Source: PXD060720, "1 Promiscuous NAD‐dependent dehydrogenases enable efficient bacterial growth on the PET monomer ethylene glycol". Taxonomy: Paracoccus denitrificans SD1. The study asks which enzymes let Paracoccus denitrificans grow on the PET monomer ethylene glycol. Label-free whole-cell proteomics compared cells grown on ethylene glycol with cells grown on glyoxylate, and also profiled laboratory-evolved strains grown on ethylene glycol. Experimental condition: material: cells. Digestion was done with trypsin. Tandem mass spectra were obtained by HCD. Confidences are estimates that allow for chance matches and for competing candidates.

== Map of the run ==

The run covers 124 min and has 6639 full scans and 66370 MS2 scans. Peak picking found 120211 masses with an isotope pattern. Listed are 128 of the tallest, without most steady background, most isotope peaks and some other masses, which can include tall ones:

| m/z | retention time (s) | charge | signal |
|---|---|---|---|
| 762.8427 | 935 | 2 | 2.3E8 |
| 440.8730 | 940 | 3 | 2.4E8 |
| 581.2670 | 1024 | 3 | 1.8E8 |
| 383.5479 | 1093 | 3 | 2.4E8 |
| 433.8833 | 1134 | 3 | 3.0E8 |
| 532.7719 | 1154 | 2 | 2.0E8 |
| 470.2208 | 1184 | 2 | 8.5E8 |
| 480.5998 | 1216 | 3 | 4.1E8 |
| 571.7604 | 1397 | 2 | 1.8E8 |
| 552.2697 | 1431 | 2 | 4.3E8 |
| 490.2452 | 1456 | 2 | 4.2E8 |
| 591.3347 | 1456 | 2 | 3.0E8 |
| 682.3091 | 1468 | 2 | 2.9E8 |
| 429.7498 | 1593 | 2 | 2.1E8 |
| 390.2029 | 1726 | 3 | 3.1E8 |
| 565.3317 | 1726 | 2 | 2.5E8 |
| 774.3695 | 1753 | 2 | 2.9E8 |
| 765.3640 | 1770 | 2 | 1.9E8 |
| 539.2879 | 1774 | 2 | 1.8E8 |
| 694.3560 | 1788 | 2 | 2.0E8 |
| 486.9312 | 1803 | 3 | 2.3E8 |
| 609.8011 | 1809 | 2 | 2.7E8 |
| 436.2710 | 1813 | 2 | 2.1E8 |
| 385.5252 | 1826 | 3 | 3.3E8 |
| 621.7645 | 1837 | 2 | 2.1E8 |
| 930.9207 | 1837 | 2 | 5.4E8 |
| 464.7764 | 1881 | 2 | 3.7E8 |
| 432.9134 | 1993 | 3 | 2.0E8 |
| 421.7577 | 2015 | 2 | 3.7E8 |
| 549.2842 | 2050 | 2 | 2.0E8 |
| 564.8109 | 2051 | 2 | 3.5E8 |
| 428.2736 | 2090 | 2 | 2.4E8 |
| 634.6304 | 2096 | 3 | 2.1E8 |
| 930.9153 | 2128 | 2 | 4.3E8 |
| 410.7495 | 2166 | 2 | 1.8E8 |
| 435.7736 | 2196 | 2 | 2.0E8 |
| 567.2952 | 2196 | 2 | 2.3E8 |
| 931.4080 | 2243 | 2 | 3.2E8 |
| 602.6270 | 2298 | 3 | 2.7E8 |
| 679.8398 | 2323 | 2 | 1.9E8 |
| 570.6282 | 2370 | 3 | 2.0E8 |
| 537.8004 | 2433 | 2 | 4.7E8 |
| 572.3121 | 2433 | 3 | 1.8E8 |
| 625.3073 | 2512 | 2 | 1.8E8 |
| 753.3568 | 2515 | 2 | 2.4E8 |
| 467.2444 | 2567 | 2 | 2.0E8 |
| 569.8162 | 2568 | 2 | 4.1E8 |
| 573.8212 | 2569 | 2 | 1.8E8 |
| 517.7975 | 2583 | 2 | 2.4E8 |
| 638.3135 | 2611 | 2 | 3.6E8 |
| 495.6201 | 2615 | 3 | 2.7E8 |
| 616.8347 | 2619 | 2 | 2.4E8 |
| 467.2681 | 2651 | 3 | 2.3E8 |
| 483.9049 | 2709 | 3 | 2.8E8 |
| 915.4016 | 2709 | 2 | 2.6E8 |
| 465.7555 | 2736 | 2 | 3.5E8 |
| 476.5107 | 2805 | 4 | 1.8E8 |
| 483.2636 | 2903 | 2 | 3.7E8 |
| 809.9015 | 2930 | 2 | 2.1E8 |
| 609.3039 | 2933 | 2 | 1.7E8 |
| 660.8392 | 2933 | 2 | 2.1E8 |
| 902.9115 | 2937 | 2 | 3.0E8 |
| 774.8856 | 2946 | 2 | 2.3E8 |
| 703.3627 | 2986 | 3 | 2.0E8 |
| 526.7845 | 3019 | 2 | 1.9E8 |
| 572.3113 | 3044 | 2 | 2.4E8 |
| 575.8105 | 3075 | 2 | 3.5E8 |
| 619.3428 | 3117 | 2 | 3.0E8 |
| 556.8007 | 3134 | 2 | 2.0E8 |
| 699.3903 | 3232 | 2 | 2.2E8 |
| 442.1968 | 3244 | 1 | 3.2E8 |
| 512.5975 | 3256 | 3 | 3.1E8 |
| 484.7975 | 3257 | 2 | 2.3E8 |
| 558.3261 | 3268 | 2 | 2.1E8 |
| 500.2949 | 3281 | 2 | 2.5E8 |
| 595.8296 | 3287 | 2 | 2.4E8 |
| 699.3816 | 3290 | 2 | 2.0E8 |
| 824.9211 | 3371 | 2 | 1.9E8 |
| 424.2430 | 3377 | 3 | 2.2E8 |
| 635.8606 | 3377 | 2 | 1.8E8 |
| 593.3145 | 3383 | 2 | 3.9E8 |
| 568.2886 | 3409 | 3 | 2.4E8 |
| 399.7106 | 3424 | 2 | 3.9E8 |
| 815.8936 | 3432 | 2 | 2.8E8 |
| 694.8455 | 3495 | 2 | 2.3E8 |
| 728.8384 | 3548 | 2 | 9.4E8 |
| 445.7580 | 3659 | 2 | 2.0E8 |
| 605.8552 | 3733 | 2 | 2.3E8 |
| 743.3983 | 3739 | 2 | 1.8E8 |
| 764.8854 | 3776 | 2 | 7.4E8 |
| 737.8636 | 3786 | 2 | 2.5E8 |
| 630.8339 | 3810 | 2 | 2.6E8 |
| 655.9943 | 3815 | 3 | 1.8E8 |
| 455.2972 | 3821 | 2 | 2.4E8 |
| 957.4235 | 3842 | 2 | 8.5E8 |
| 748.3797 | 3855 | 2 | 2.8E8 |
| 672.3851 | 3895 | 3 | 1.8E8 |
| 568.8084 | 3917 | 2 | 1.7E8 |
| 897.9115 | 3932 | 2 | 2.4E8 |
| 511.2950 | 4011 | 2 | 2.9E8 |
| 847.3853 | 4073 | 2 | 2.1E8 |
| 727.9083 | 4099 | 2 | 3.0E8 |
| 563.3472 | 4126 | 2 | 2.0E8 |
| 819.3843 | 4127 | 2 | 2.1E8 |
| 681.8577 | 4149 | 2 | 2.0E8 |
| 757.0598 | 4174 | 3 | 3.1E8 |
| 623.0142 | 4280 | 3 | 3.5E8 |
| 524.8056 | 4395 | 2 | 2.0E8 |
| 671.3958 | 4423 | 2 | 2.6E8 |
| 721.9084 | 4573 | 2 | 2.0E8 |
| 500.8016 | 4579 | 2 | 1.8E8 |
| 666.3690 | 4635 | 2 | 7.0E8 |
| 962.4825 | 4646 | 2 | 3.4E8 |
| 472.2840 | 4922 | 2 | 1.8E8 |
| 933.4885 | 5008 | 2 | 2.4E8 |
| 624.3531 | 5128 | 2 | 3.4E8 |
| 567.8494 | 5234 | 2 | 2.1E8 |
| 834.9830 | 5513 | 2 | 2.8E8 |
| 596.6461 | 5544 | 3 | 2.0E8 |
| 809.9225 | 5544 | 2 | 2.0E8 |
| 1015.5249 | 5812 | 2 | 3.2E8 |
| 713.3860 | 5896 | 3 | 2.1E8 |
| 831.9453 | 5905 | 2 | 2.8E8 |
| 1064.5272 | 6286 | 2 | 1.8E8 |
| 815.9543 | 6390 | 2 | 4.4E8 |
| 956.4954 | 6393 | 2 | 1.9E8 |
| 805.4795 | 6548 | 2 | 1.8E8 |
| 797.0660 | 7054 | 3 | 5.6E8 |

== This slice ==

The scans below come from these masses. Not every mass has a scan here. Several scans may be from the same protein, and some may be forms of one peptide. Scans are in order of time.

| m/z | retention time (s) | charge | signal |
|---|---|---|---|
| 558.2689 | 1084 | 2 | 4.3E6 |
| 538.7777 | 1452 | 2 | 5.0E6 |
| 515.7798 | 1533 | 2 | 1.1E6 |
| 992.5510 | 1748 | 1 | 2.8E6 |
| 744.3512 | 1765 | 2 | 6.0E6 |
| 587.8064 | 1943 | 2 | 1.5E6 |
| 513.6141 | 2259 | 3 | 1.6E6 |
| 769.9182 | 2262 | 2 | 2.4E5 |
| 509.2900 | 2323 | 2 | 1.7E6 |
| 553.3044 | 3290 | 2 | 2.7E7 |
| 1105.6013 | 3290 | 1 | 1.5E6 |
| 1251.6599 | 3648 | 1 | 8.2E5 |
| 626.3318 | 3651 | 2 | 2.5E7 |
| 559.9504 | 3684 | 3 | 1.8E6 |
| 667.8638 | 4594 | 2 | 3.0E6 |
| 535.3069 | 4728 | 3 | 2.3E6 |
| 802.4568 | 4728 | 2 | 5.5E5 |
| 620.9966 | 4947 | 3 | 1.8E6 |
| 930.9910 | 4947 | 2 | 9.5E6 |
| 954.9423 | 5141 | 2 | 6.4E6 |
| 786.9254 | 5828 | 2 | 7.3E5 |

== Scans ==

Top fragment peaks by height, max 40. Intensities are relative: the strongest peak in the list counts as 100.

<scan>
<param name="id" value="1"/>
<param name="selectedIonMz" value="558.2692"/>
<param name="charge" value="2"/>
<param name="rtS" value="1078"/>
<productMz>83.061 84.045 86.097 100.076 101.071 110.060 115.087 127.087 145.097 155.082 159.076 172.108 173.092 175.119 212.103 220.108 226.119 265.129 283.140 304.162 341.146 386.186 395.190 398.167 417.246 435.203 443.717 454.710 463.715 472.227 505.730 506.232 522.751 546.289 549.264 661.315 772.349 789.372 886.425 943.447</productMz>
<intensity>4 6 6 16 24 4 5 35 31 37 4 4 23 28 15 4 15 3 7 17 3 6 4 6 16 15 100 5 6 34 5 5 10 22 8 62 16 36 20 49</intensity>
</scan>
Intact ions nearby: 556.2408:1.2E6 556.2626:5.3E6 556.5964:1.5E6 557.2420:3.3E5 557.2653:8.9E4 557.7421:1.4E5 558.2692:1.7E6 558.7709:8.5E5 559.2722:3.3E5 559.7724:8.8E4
Call: ATGPQDEIER 99%
From: Nicotinate phosphoribosyltransferase (pncB, A1B0C0)
What each peak is: y1 at 175.119 | y2 at 304.162 | y3 at 417.246 | y4 at 546.289 | y5 at 661.315 | y6 at 789.372 | y6^2 at 395.190 | y7 at 886.425 | y7^2 at 443.717 | y8 at 943.447 | y8^2 at 472.227 | y9^2 at 522.751 | b2 at 173.092 | y6-17 at 772.349 | y6-18^2 at 386.186 | y7-17^2 at 435.203 | y8-17^2 at 463.715 | b2-18 at 155.082 | b3-18 at 212.103 | a2 at 145.097 | precursor-18^2 at 549.264 | int. TG at 159.076 | int. PQ at 226.119 | int. GPQ at 283.140 | int. PQD at 341.146 | int. GPQD at 398.167 | Imm-E-18 at 84.045 | Imm-L/I at 86.097 | Imm-Q at 101.071

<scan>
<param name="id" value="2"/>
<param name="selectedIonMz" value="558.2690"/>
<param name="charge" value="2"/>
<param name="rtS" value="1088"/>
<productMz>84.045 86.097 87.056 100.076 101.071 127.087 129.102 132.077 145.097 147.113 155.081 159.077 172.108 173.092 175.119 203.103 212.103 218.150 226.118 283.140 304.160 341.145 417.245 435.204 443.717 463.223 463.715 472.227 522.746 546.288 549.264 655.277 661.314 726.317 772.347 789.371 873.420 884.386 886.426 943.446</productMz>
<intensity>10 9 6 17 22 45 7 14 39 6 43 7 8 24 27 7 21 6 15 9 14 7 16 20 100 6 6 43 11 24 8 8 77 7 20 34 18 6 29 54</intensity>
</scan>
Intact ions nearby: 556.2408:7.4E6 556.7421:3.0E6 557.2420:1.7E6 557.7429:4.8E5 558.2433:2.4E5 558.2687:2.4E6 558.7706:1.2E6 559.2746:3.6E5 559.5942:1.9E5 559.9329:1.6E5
Same precursor as scan 1 and at about the same time. Shared peaks include that scan's y4, y5, y6, y7, y7^2, y8, y8^2 and y9^2.
Call: ATGPQDEIER 99%
From: Nicotinate phosphoribosyltransferase (pncB, A1B0C0)
What each peak is: y1 at 175.119 | y2 at 304.160 | y3 at 417.245 | y4 at 546.288 | y5 at 661.314 | y6 at 789.371 | y7 at 886.426 | y7^2 at 443.717 | y8 at 943.446 | y8^2 at 472.227 | y9^2 at 522.746 | b2 at 173.092 | y6-17 at 772.347 | y7-17^2 at 435.204 | y8-18^2 at 463.223 | y8-17^2 at 463.715 | b2-18 at 155.081 | b3-18 at 212.103 | a2 at 145.097 | precursor-18^2 at 549.264 | int. TG at 159.077 | int. PQ at 226.118 | int. GPQ at 283.140 | int. PQD at 341.145 | Imm-E-18 at 84.045 | Imm-L/I at 86.097 | Imm-Q at 101.071

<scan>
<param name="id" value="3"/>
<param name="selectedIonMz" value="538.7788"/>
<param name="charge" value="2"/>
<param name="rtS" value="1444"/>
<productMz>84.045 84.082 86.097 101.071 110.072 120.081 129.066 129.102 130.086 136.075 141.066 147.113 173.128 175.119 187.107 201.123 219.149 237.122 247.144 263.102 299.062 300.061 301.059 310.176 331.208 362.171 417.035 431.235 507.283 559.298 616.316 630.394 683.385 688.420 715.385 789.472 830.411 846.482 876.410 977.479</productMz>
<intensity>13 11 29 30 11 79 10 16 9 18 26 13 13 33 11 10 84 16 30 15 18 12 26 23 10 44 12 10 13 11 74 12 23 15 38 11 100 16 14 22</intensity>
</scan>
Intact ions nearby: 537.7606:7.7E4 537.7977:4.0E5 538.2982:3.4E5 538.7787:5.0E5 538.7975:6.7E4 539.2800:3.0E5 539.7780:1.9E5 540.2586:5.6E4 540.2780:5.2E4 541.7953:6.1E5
Call: VFDVGQQQR 99%
From: Nicotinate phosphoribosyltransferase (pncB, A1B0C0)
What each peak is: y1 at 175.119 | y3 at 431.235 | y4 at 559.298 | y5 at 616.316 | y6 at 715.385 | y7 at 830.411 | y8 at 977.479 | b2 at 247.144 | b3 at 362.171 | a2 at 219.149 | int. FD at 263.102 | Imm-Q-17 at 84.045 | Imm-Q at 101.071 | Imm-F at 120.081

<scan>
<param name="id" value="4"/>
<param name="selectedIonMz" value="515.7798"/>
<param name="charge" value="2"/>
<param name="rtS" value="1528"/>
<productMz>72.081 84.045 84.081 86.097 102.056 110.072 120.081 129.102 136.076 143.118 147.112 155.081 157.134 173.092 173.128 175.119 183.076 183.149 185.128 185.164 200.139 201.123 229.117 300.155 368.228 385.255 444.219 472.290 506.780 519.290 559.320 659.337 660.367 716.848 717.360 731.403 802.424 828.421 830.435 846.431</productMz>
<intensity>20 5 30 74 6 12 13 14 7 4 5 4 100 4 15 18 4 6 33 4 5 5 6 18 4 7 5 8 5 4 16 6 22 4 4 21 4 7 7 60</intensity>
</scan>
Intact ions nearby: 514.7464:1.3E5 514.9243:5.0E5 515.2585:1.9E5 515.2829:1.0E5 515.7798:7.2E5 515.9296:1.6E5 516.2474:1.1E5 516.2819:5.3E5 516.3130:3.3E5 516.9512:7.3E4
Call: AIDATSSPIR 99%
From: Signal transduction histidine kinase regulating citrate/malate metabolism (Pden_0539, A1AZF7)
What each peak is: y1 at 175.119 | y3 at 385.255 | y4 at 472.290 | y5 at 559.320 | y6 at 660.367 | y7 at 731.403 | y8 at 846.431 | b2 at 185.128 | b3 at 300.155 | y3-17 at 368.228 | y8-18 at 828.421 | a2 at 157.134 | int. AT-18 at 155.081 | int. AT at 173.092 | int. ID-28 at 201.123 | int. ID at 229.117 | Imm-L/I at 86.097

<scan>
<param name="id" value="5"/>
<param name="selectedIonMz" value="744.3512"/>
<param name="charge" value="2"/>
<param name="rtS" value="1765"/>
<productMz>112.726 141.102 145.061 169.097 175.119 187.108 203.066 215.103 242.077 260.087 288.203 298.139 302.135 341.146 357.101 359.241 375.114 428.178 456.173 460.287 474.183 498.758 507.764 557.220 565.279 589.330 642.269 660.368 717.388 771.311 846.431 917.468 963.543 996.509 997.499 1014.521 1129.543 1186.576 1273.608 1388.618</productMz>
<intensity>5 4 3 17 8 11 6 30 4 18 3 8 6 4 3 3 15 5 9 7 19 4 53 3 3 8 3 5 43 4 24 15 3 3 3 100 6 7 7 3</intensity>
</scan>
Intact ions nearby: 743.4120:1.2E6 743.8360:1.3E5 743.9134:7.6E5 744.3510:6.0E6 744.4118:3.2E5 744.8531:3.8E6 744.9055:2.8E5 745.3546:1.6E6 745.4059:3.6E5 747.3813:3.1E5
Call: VDSGDPAEGAETAIR 99%
From: Nicotinate phosphoribosyltransferase (pncB, A1B0C0)
What each peak is: y1 at 175.119 | y2 at 288.203 | y3 at 359.241 | y4 at 460.287 | y5 at 589.330 | y6 at 660.368 | y7 at 717.388 | y8 at 846.431 | y9 at 917.468 | y10 at 1014.521 | y10^2 at 507.764 | y11 at 1129.543 | y11^2 at 565.279 | y12 at 1186.576 | y13 at 1273.608 | y14 at 1388.618 | b2 at 215.103 | b3 at 302.135 | b5 at 474.183 | b7 at 642.269 | b8 at 771.311 | y10-18 at 996.509 | y10-17 at 997.499 | y10-18^2 at 498.758 | b4-18 at 341.146 | b5-18 at 456.173 | a2 at 187.108 | int. PA-28 at 141.102 | int. SG at 145.061 | int. PA at 169.097 | int. DS at 203.066 | int. DSG-18 at 242.077 | int. DSG at 260.087 | int. PAE at 298.139 | int. DSGD at 375.114

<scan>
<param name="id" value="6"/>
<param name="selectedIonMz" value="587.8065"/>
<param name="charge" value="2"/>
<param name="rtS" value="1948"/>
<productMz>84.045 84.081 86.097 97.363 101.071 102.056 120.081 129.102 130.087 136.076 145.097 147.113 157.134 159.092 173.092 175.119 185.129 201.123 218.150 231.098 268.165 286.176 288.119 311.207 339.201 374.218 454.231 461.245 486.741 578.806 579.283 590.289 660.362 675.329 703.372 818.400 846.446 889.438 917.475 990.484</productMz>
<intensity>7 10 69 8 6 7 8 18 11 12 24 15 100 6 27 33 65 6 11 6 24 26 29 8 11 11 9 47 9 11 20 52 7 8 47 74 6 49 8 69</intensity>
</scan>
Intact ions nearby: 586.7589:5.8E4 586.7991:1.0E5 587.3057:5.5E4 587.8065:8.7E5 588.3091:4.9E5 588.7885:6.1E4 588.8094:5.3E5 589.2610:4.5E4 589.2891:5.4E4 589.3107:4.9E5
Call: ALTADLESGAAR 99%
From: Signal transduction histidine kinase regulating citrate/malate metabolism (Pden_0539, A1AZF7)
What each peak is: y1 at 175.119 | y4 at 374.218 | y5 at 461.245 | y6 at 590.289 | y7 at 703.372 | y8 at 818.400 | y9 at 889.438 | y10 at 990.484 | b2 at 185.129 | b3 at 286.176 | y10-18^2 at 486.741 | b3-18 at 268.165 | b4-18 at 339.201 | b5-18 at 454.231 | a2 at 157.134 | precursor-18^2 at 578.806 | int. TA-28 at 145.097 | int. TA at 173.092 | int. TAD at 288.119 | Imm-E-18 at 84.045 | Imm-L/I at 86.097 | Imm-E at 102.056

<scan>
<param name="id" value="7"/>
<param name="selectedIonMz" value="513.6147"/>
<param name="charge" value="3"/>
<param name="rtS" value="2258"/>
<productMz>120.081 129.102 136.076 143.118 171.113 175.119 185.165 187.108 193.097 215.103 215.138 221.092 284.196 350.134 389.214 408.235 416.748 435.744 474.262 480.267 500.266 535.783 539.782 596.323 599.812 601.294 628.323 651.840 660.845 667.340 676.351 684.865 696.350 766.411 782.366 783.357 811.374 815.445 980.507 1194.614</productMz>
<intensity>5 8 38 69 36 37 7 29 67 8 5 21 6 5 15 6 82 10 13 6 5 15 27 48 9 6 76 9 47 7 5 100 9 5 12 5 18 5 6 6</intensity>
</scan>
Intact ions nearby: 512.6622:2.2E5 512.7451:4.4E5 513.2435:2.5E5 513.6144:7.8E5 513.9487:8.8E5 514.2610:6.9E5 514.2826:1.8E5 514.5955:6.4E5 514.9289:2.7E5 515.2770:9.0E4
Call: AVLGQAEIRPDVDR 99%
From: Signal transduction histidine kinase regulating citrate/malate metabolism (Pden_0539, A1AZF7)
What each peak is: y1 at 175.119 | y3 at 389.214 | y5 at 601.294 | y7^2 at 435.744 | y8^2 at 500.266 | y9^2 at 535.783 | y10^2 at 599.812 | y11^2 at 628.323 | y12^2 at 684.865 | b2 at 171.113 | b3 at 284.196 | y12-17^2 at 676.351 | a2 at 143.118 | int. DV-28 at 187.108 | int. DV at 215.103

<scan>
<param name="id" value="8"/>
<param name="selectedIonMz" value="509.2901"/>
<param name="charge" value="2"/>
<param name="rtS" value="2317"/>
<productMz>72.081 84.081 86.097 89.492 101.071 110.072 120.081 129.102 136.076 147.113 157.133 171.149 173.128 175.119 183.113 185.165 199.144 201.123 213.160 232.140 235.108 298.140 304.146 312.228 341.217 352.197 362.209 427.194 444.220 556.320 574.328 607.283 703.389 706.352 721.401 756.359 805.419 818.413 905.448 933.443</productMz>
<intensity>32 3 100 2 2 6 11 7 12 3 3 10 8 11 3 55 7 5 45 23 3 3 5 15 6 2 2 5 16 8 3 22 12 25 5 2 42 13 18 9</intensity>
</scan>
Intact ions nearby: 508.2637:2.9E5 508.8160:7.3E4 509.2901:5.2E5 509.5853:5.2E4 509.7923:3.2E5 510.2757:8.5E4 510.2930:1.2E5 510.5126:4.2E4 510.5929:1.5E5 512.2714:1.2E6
Call: VIVVYPDGR 99%
From: Signal transduction histidine kinase regulating citrate/malate metabolism (Pden_0539, A1AZF7)
What each peak is: y1 at 175.119 | y2 at 232.140 | y4 at 444.220 | y5 at 607.283 | y5^2 at 304.146 | y6 at 706.352 | y7 at 805.419 | b2 at 213.160 | b3 at 312.228 | y4-17 at 427.194 | a2 at 185.165 | int. VV-28 at 171.149 | int. VV at 199.144 | int. VVY at 362.209 | Imm-V at 72.081 | Imm-L/I at 86.097 | Imm-Y at 136.076

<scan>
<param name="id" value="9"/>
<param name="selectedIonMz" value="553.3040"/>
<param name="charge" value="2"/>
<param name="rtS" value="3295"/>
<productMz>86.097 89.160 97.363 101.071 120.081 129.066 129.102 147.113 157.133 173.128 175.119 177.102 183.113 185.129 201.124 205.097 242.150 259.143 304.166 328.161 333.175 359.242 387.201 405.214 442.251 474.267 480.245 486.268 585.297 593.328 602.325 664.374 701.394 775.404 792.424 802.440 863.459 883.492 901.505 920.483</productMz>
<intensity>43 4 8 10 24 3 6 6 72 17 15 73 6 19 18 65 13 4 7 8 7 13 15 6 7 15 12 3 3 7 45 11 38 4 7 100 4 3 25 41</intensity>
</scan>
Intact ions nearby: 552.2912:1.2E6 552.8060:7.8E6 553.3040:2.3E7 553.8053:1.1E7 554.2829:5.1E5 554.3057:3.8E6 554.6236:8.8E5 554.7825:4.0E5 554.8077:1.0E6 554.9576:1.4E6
Call: GFVTVQDALR 99%
From: TonB-dependent receptor (Pden_4382, A1BAA2)
What each peak is: y1 at 175.119 | y3 at 359.242 | y4 at 474.267 | y5 at 602.325 | y6 at 701.394 | y7 at 802.440 | y8 at 901.505 | b2 at 205.097 | b3 at 304.166 | b4 at 405.214 | y5-17 at 585.297 | y8-18 at 883.492 | y8-18^2 at 442.251 | b4-18 at 387.201 | b5-18 at 486.268 | a2 at 177.102 | int. AL-28 at 157.133 | int. VT-28 at 173.128 | int. VT-18 at 183.113 | int. AL at 185.129 | int. VT at 201.124 | Imm-L/I at 86.097 | Imm-Q at 101.071 | Imm-F at 120.081

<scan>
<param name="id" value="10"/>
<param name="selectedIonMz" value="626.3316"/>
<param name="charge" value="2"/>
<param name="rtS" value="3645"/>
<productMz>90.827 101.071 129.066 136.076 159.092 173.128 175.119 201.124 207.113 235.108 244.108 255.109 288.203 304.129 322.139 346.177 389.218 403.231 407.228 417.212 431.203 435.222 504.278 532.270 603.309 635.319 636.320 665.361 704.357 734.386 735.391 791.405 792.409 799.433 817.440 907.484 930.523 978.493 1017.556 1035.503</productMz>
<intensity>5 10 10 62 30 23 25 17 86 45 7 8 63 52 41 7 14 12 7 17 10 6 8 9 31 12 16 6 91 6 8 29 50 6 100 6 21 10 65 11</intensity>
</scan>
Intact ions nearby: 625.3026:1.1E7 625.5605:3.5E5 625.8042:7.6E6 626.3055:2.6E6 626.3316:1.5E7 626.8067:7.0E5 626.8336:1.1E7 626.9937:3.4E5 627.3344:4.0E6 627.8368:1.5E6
Call: AYSILTAEDLR 99%
From: TonB-dependent receptor (Pden_4382, A1BAA2)
What each peak is: y1 at 175.119 | y2 at 288.203 | y3 at 403.231 | y4 at 532.270 | y5 at 603.309 | y6 at 704.357 | y7 at 817.440 | y8 at 930.523 | y9 at 1017.556 | b2 at 235.108 | b3 at 322.139 | b4 at 435.222 | y7-18 at 799.433 | b3-18 at 304.129 | b4-18 at 417.212 | a2 at 207.113 | a4 at 407.228 | int. SI-28 at 173.128 | int. SI at 201.124 | Imm-Y at 136.076
Likely also present: GASGWGVMTLDR, 2+, precursor 625.30. Ions: b2 at 129.066 | y4 at 504.278 | y5 at 635.319 | y6 at 734.386 | y7 at 791.405

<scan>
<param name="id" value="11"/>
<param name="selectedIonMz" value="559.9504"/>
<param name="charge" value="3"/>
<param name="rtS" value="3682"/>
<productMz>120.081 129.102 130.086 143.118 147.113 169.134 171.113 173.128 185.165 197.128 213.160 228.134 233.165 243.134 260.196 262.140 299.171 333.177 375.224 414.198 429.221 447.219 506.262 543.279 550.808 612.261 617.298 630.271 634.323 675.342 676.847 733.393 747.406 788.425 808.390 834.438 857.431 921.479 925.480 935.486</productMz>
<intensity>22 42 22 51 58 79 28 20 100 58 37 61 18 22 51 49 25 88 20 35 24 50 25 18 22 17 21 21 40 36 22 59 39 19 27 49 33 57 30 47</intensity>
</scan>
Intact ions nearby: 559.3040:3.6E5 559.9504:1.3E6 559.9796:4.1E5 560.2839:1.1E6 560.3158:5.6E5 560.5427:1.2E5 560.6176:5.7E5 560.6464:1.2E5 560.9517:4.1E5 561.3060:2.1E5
Call: no confident match

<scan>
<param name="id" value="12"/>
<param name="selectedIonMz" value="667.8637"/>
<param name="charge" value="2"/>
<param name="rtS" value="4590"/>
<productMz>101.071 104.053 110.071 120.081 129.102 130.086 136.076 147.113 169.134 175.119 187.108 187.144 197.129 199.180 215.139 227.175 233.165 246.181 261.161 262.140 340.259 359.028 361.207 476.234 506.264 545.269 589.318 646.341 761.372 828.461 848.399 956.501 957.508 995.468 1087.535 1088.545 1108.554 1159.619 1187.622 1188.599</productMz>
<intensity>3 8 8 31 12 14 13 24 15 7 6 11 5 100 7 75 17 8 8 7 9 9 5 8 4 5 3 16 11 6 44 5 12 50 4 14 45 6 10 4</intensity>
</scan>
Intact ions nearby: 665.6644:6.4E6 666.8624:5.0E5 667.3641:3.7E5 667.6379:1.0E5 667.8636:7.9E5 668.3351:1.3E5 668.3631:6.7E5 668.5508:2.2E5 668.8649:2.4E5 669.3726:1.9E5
Call: LIIFSDGLDVDK 99%
From: Nicotinate phosphoribosyltransferase (pncB, A1B0C0)
What each peak is: y1 at 147.113 | y2 at 262.140 | y3 at 361.207 | y4 at 476.234 | y5 at 589.318 | y6 at 646.341 | y7 at 761.372 | y8 at 848.399 | y9 at 995.468 | y10 at 1108.554 | b2 at 227.175 | b3 at 340.259 | y1-18 at 129.102 | y1-17 at 130.086 | b9-18 at 956.501 | a2 at 199.180 | int. IF-28 at 233.165 | int. IF at 261.161 | Imm-F at 120.081

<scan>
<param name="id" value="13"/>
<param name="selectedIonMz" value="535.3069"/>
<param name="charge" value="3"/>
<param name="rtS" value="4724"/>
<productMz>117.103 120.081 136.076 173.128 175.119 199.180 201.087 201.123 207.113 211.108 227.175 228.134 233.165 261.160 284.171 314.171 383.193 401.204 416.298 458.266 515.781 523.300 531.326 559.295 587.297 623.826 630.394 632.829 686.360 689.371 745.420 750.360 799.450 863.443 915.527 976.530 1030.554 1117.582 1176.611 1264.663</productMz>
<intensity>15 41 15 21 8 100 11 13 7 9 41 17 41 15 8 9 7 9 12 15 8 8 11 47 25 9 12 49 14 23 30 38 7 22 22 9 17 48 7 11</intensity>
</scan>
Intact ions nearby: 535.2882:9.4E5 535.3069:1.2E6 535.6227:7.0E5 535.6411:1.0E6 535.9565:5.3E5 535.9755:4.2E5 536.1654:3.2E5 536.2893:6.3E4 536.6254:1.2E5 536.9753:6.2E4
Compared with scan 12, this peptide measures about 269.19 Da heavier. Shared peaks include that scan's b2. Moved by the same mass: scan 12's y1 to 416.298 (y3 here), y2 to 531.326 (y4 here), y3 to 630.394 (y5 here), y4 to 745.420 (y6 here), y6 to 915.527 (y8 here).
Call: LIIFSDGLDVDKIR 99%
From: Nicotinate phosphoribosyltransferase (pncB, A1B0C0)
What each peak is: y1 at 175.119 | y3 at 416.298 | y4 at 531.326 | y5 at 630.394 | y6 at 745.420 | y8 at 915.527 | y8^2 at 458.266 | y9 at 1030.554 | y9^2 at 515.781 | y10 at 1117.582 | y10^2 at 559.295 | y11 at 1264.663 | y11^2 at 632.829 | y12^2 at 689.371 | b2 at 227.175 | y11-18^2 at 623.826 | a2 at 199.180 | int. IF-28 at 233.165 | int. IF at 261.160 | Imm-F at 120.081
Likely also present: VQSIAELLYGM[Oxidation]VHK, 3+, precursor 535.29. Ions: b2 at 228.134 | y2 at 284.171 | y5 at 587.297 | y6 at 750.360 | y7 at 863.443 | y8 at 976.530 | y10 at 1176.611

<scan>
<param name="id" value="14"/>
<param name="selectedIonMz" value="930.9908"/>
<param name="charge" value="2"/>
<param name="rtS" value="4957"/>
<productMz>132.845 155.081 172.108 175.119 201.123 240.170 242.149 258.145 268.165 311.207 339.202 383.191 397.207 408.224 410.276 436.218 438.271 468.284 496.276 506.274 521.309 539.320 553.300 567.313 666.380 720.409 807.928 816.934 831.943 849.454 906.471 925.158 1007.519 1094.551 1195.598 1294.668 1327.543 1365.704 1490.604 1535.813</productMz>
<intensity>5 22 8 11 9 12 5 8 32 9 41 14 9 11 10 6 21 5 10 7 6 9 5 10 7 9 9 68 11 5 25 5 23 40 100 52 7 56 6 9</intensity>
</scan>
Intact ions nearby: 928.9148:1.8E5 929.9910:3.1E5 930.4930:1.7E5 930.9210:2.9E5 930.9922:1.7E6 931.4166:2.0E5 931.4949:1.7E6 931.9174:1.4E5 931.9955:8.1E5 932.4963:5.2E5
Call: DLPGLAVTSTGETLTMVR 99%
From: TonB-dependent receptor (Pden_4382, A1BAA2)
What each peak is: y1 at 175.119 | y4 at 506.274 | y6 at 720.409 | y7 at 849.454 | y8 at 906.471 | y9 at 1007.519 | y10 at 1094.551 | y11 at 1195.598 | y12 at 1294.668 | y13 at 1365.704 | y15 at 1535.813 | y16^2 at 816.934 | b4 at 383.191 | b5 at 496.276 | b6 at 567.313 | b7 at 666.380 | y16-18^2 at 807.928 | a2 at 201.123 | a5 at 468.284 | a6 at 539.320 | int. PG at 155.081 | int. GLA at 242.149 | int. LPG at 268.165 | int. PGLA at 339.202 | int. PGLAV at 438.271

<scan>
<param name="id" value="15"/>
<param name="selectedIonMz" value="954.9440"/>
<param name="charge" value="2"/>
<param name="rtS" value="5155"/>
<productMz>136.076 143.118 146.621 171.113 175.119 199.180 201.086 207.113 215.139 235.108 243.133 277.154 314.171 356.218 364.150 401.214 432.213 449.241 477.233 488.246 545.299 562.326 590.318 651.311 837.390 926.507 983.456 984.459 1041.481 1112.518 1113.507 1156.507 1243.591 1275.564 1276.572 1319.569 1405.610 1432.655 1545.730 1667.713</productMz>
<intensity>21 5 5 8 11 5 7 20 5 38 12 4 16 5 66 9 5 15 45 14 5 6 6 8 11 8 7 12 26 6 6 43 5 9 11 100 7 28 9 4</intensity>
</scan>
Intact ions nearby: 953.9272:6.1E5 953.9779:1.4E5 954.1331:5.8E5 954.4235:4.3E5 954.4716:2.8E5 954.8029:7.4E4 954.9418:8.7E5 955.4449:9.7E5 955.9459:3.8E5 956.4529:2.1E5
Call: no reliable match

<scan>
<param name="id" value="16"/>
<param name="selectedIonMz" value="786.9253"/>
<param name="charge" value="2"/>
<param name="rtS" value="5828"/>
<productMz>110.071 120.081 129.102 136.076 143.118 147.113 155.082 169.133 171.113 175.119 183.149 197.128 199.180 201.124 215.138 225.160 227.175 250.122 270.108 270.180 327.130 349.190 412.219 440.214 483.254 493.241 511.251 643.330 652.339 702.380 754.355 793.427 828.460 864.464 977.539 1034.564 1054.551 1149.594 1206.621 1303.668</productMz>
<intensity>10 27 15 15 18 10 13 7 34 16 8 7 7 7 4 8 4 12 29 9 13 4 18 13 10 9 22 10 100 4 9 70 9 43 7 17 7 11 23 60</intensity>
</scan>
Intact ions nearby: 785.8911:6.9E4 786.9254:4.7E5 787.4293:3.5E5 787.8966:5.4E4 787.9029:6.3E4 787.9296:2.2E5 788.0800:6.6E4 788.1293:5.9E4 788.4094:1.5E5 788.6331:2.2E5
Call: GLVPGDGLAPFSLVCK 90%
From: Nicotinate phosphoribosyltransferase (pncB, A1B0C0)
What each peak is: y1 at 147.113 | y2 at 250.122 | y3 at 349.190 | y7 at 793.427 | y8 at 864.464 | y9 at 977.539 | y10 at 1034.564 | y11 at 1149.594 | y12 at 1206.621 | y13 at 1303.668 | y13^2 at 652.339 | b2 at 171.113 | b3 at 270.180 | y1-18 at 129.102 | y13-18^2 at 643.330 | a2 at 143.118 | int. PG at 155.082 | int. VP-28 at 169.133 | int. VP at 197.128 | int. SL at 201.124 | int. PGD at 270.108 | int. PGDG at 327.130 | int. PGDGL at 440.214 | int. PGDGLA at 511.251 | Imm-F at 120.081

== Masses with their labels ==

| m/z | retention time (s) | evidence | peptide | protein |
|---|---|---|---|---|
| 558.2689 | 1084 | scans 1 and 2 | ATGPQDEIER | pncB |
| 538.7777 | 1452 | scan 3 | VFDVGQQQR | pncB |
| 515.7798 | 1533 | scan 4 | AIDATSSPIR | Signal transduction histidine kinase regulating citrate/malate metabolism (A1AZF7) |
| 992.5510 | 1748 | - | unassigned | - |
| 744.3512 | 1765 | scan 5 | VDSGDPAEGAETAIR | pncB |
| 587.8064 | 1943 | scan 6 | ALTADLESGAAR | Signal transduction histidine kinase regulating citrate/malate metabolism (A1AZF7) |
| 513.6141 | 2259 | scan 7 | AVLGQAEIRPDVDR | Signal transduction histidine kinase regulating citrate/malate metabolism (A1AZF7) |
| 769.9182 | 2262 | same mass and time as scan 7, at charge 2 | AVLGQAEIRPDVDR | Signal transduction histidine kinase regulating citrate/malate metabolism (A1AZF7) |
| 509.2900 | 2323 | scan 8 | VIVVYPDGR | Signal transduction histidine kinase regulating citrate/malate metabolism (A1AZF7) |
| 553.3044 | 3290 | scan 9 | GFVTVQDALR | TonB-dependent receptor (A1BAA2) |
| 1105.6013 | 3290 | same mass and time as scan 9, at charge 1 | GFVTVQDALR | TonB-dependent receptor (A1BAA2) |
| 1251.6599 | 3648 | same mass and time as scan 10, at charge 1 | AYSILTAEDLR | TonB-dependent receptor (A1BAA2) |
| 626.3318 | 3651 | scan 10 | AYSILTAEDLR | TonB-dependent receptor (A1BAA2) |
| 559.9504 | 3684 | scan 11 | unassigned | - |
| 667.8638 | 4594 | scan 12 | LIIFSDGLDVDK | pncB |
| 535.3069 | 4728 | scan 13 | LIIFSDGLDVDKIR | pncB |
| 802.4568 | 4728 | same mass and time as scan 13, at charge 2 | LIIFSDGLDVDKIR | pncB |
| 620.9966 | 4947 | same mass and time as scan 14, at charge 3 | DLPGLAVTSTGETLTMVR | TonB-dependent receptor (A1BAA2) |
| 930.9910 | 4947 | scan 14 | DLPGLAVTSTGETLTMVR | TonB-dependent receptor (A1BAA2) |
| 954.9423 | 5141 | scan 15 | unassigned | - |
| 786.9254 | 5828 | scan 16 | GLVPGDGLAPFSLVCK | pncB |

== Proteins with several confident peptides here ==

- Scans 1, 2, 3, 5, 12, 13 and 16: 6 peptides of Nicotinate phosphoribosyltransferase (pncB, A1B0C0). These scans cover residues 309-323, 336-349, 375-390, 409-418 and 422-430 of its 435 residues.
- Scans 4, 6, 7 and 8: 4 peptides of Signal transduction histidine kinase regulating citrate/malate metabolism (Pden_0539, A1AZF7). These scans cover residues 62-71 and 108-142 of its 160 residues.
- Scans 9, 10 and 14: 3 peptides of TonB-dependent receptor (Pden_4382, A1BAA2). These scans cover residues 52-62 and 65-92 of its 635 residues.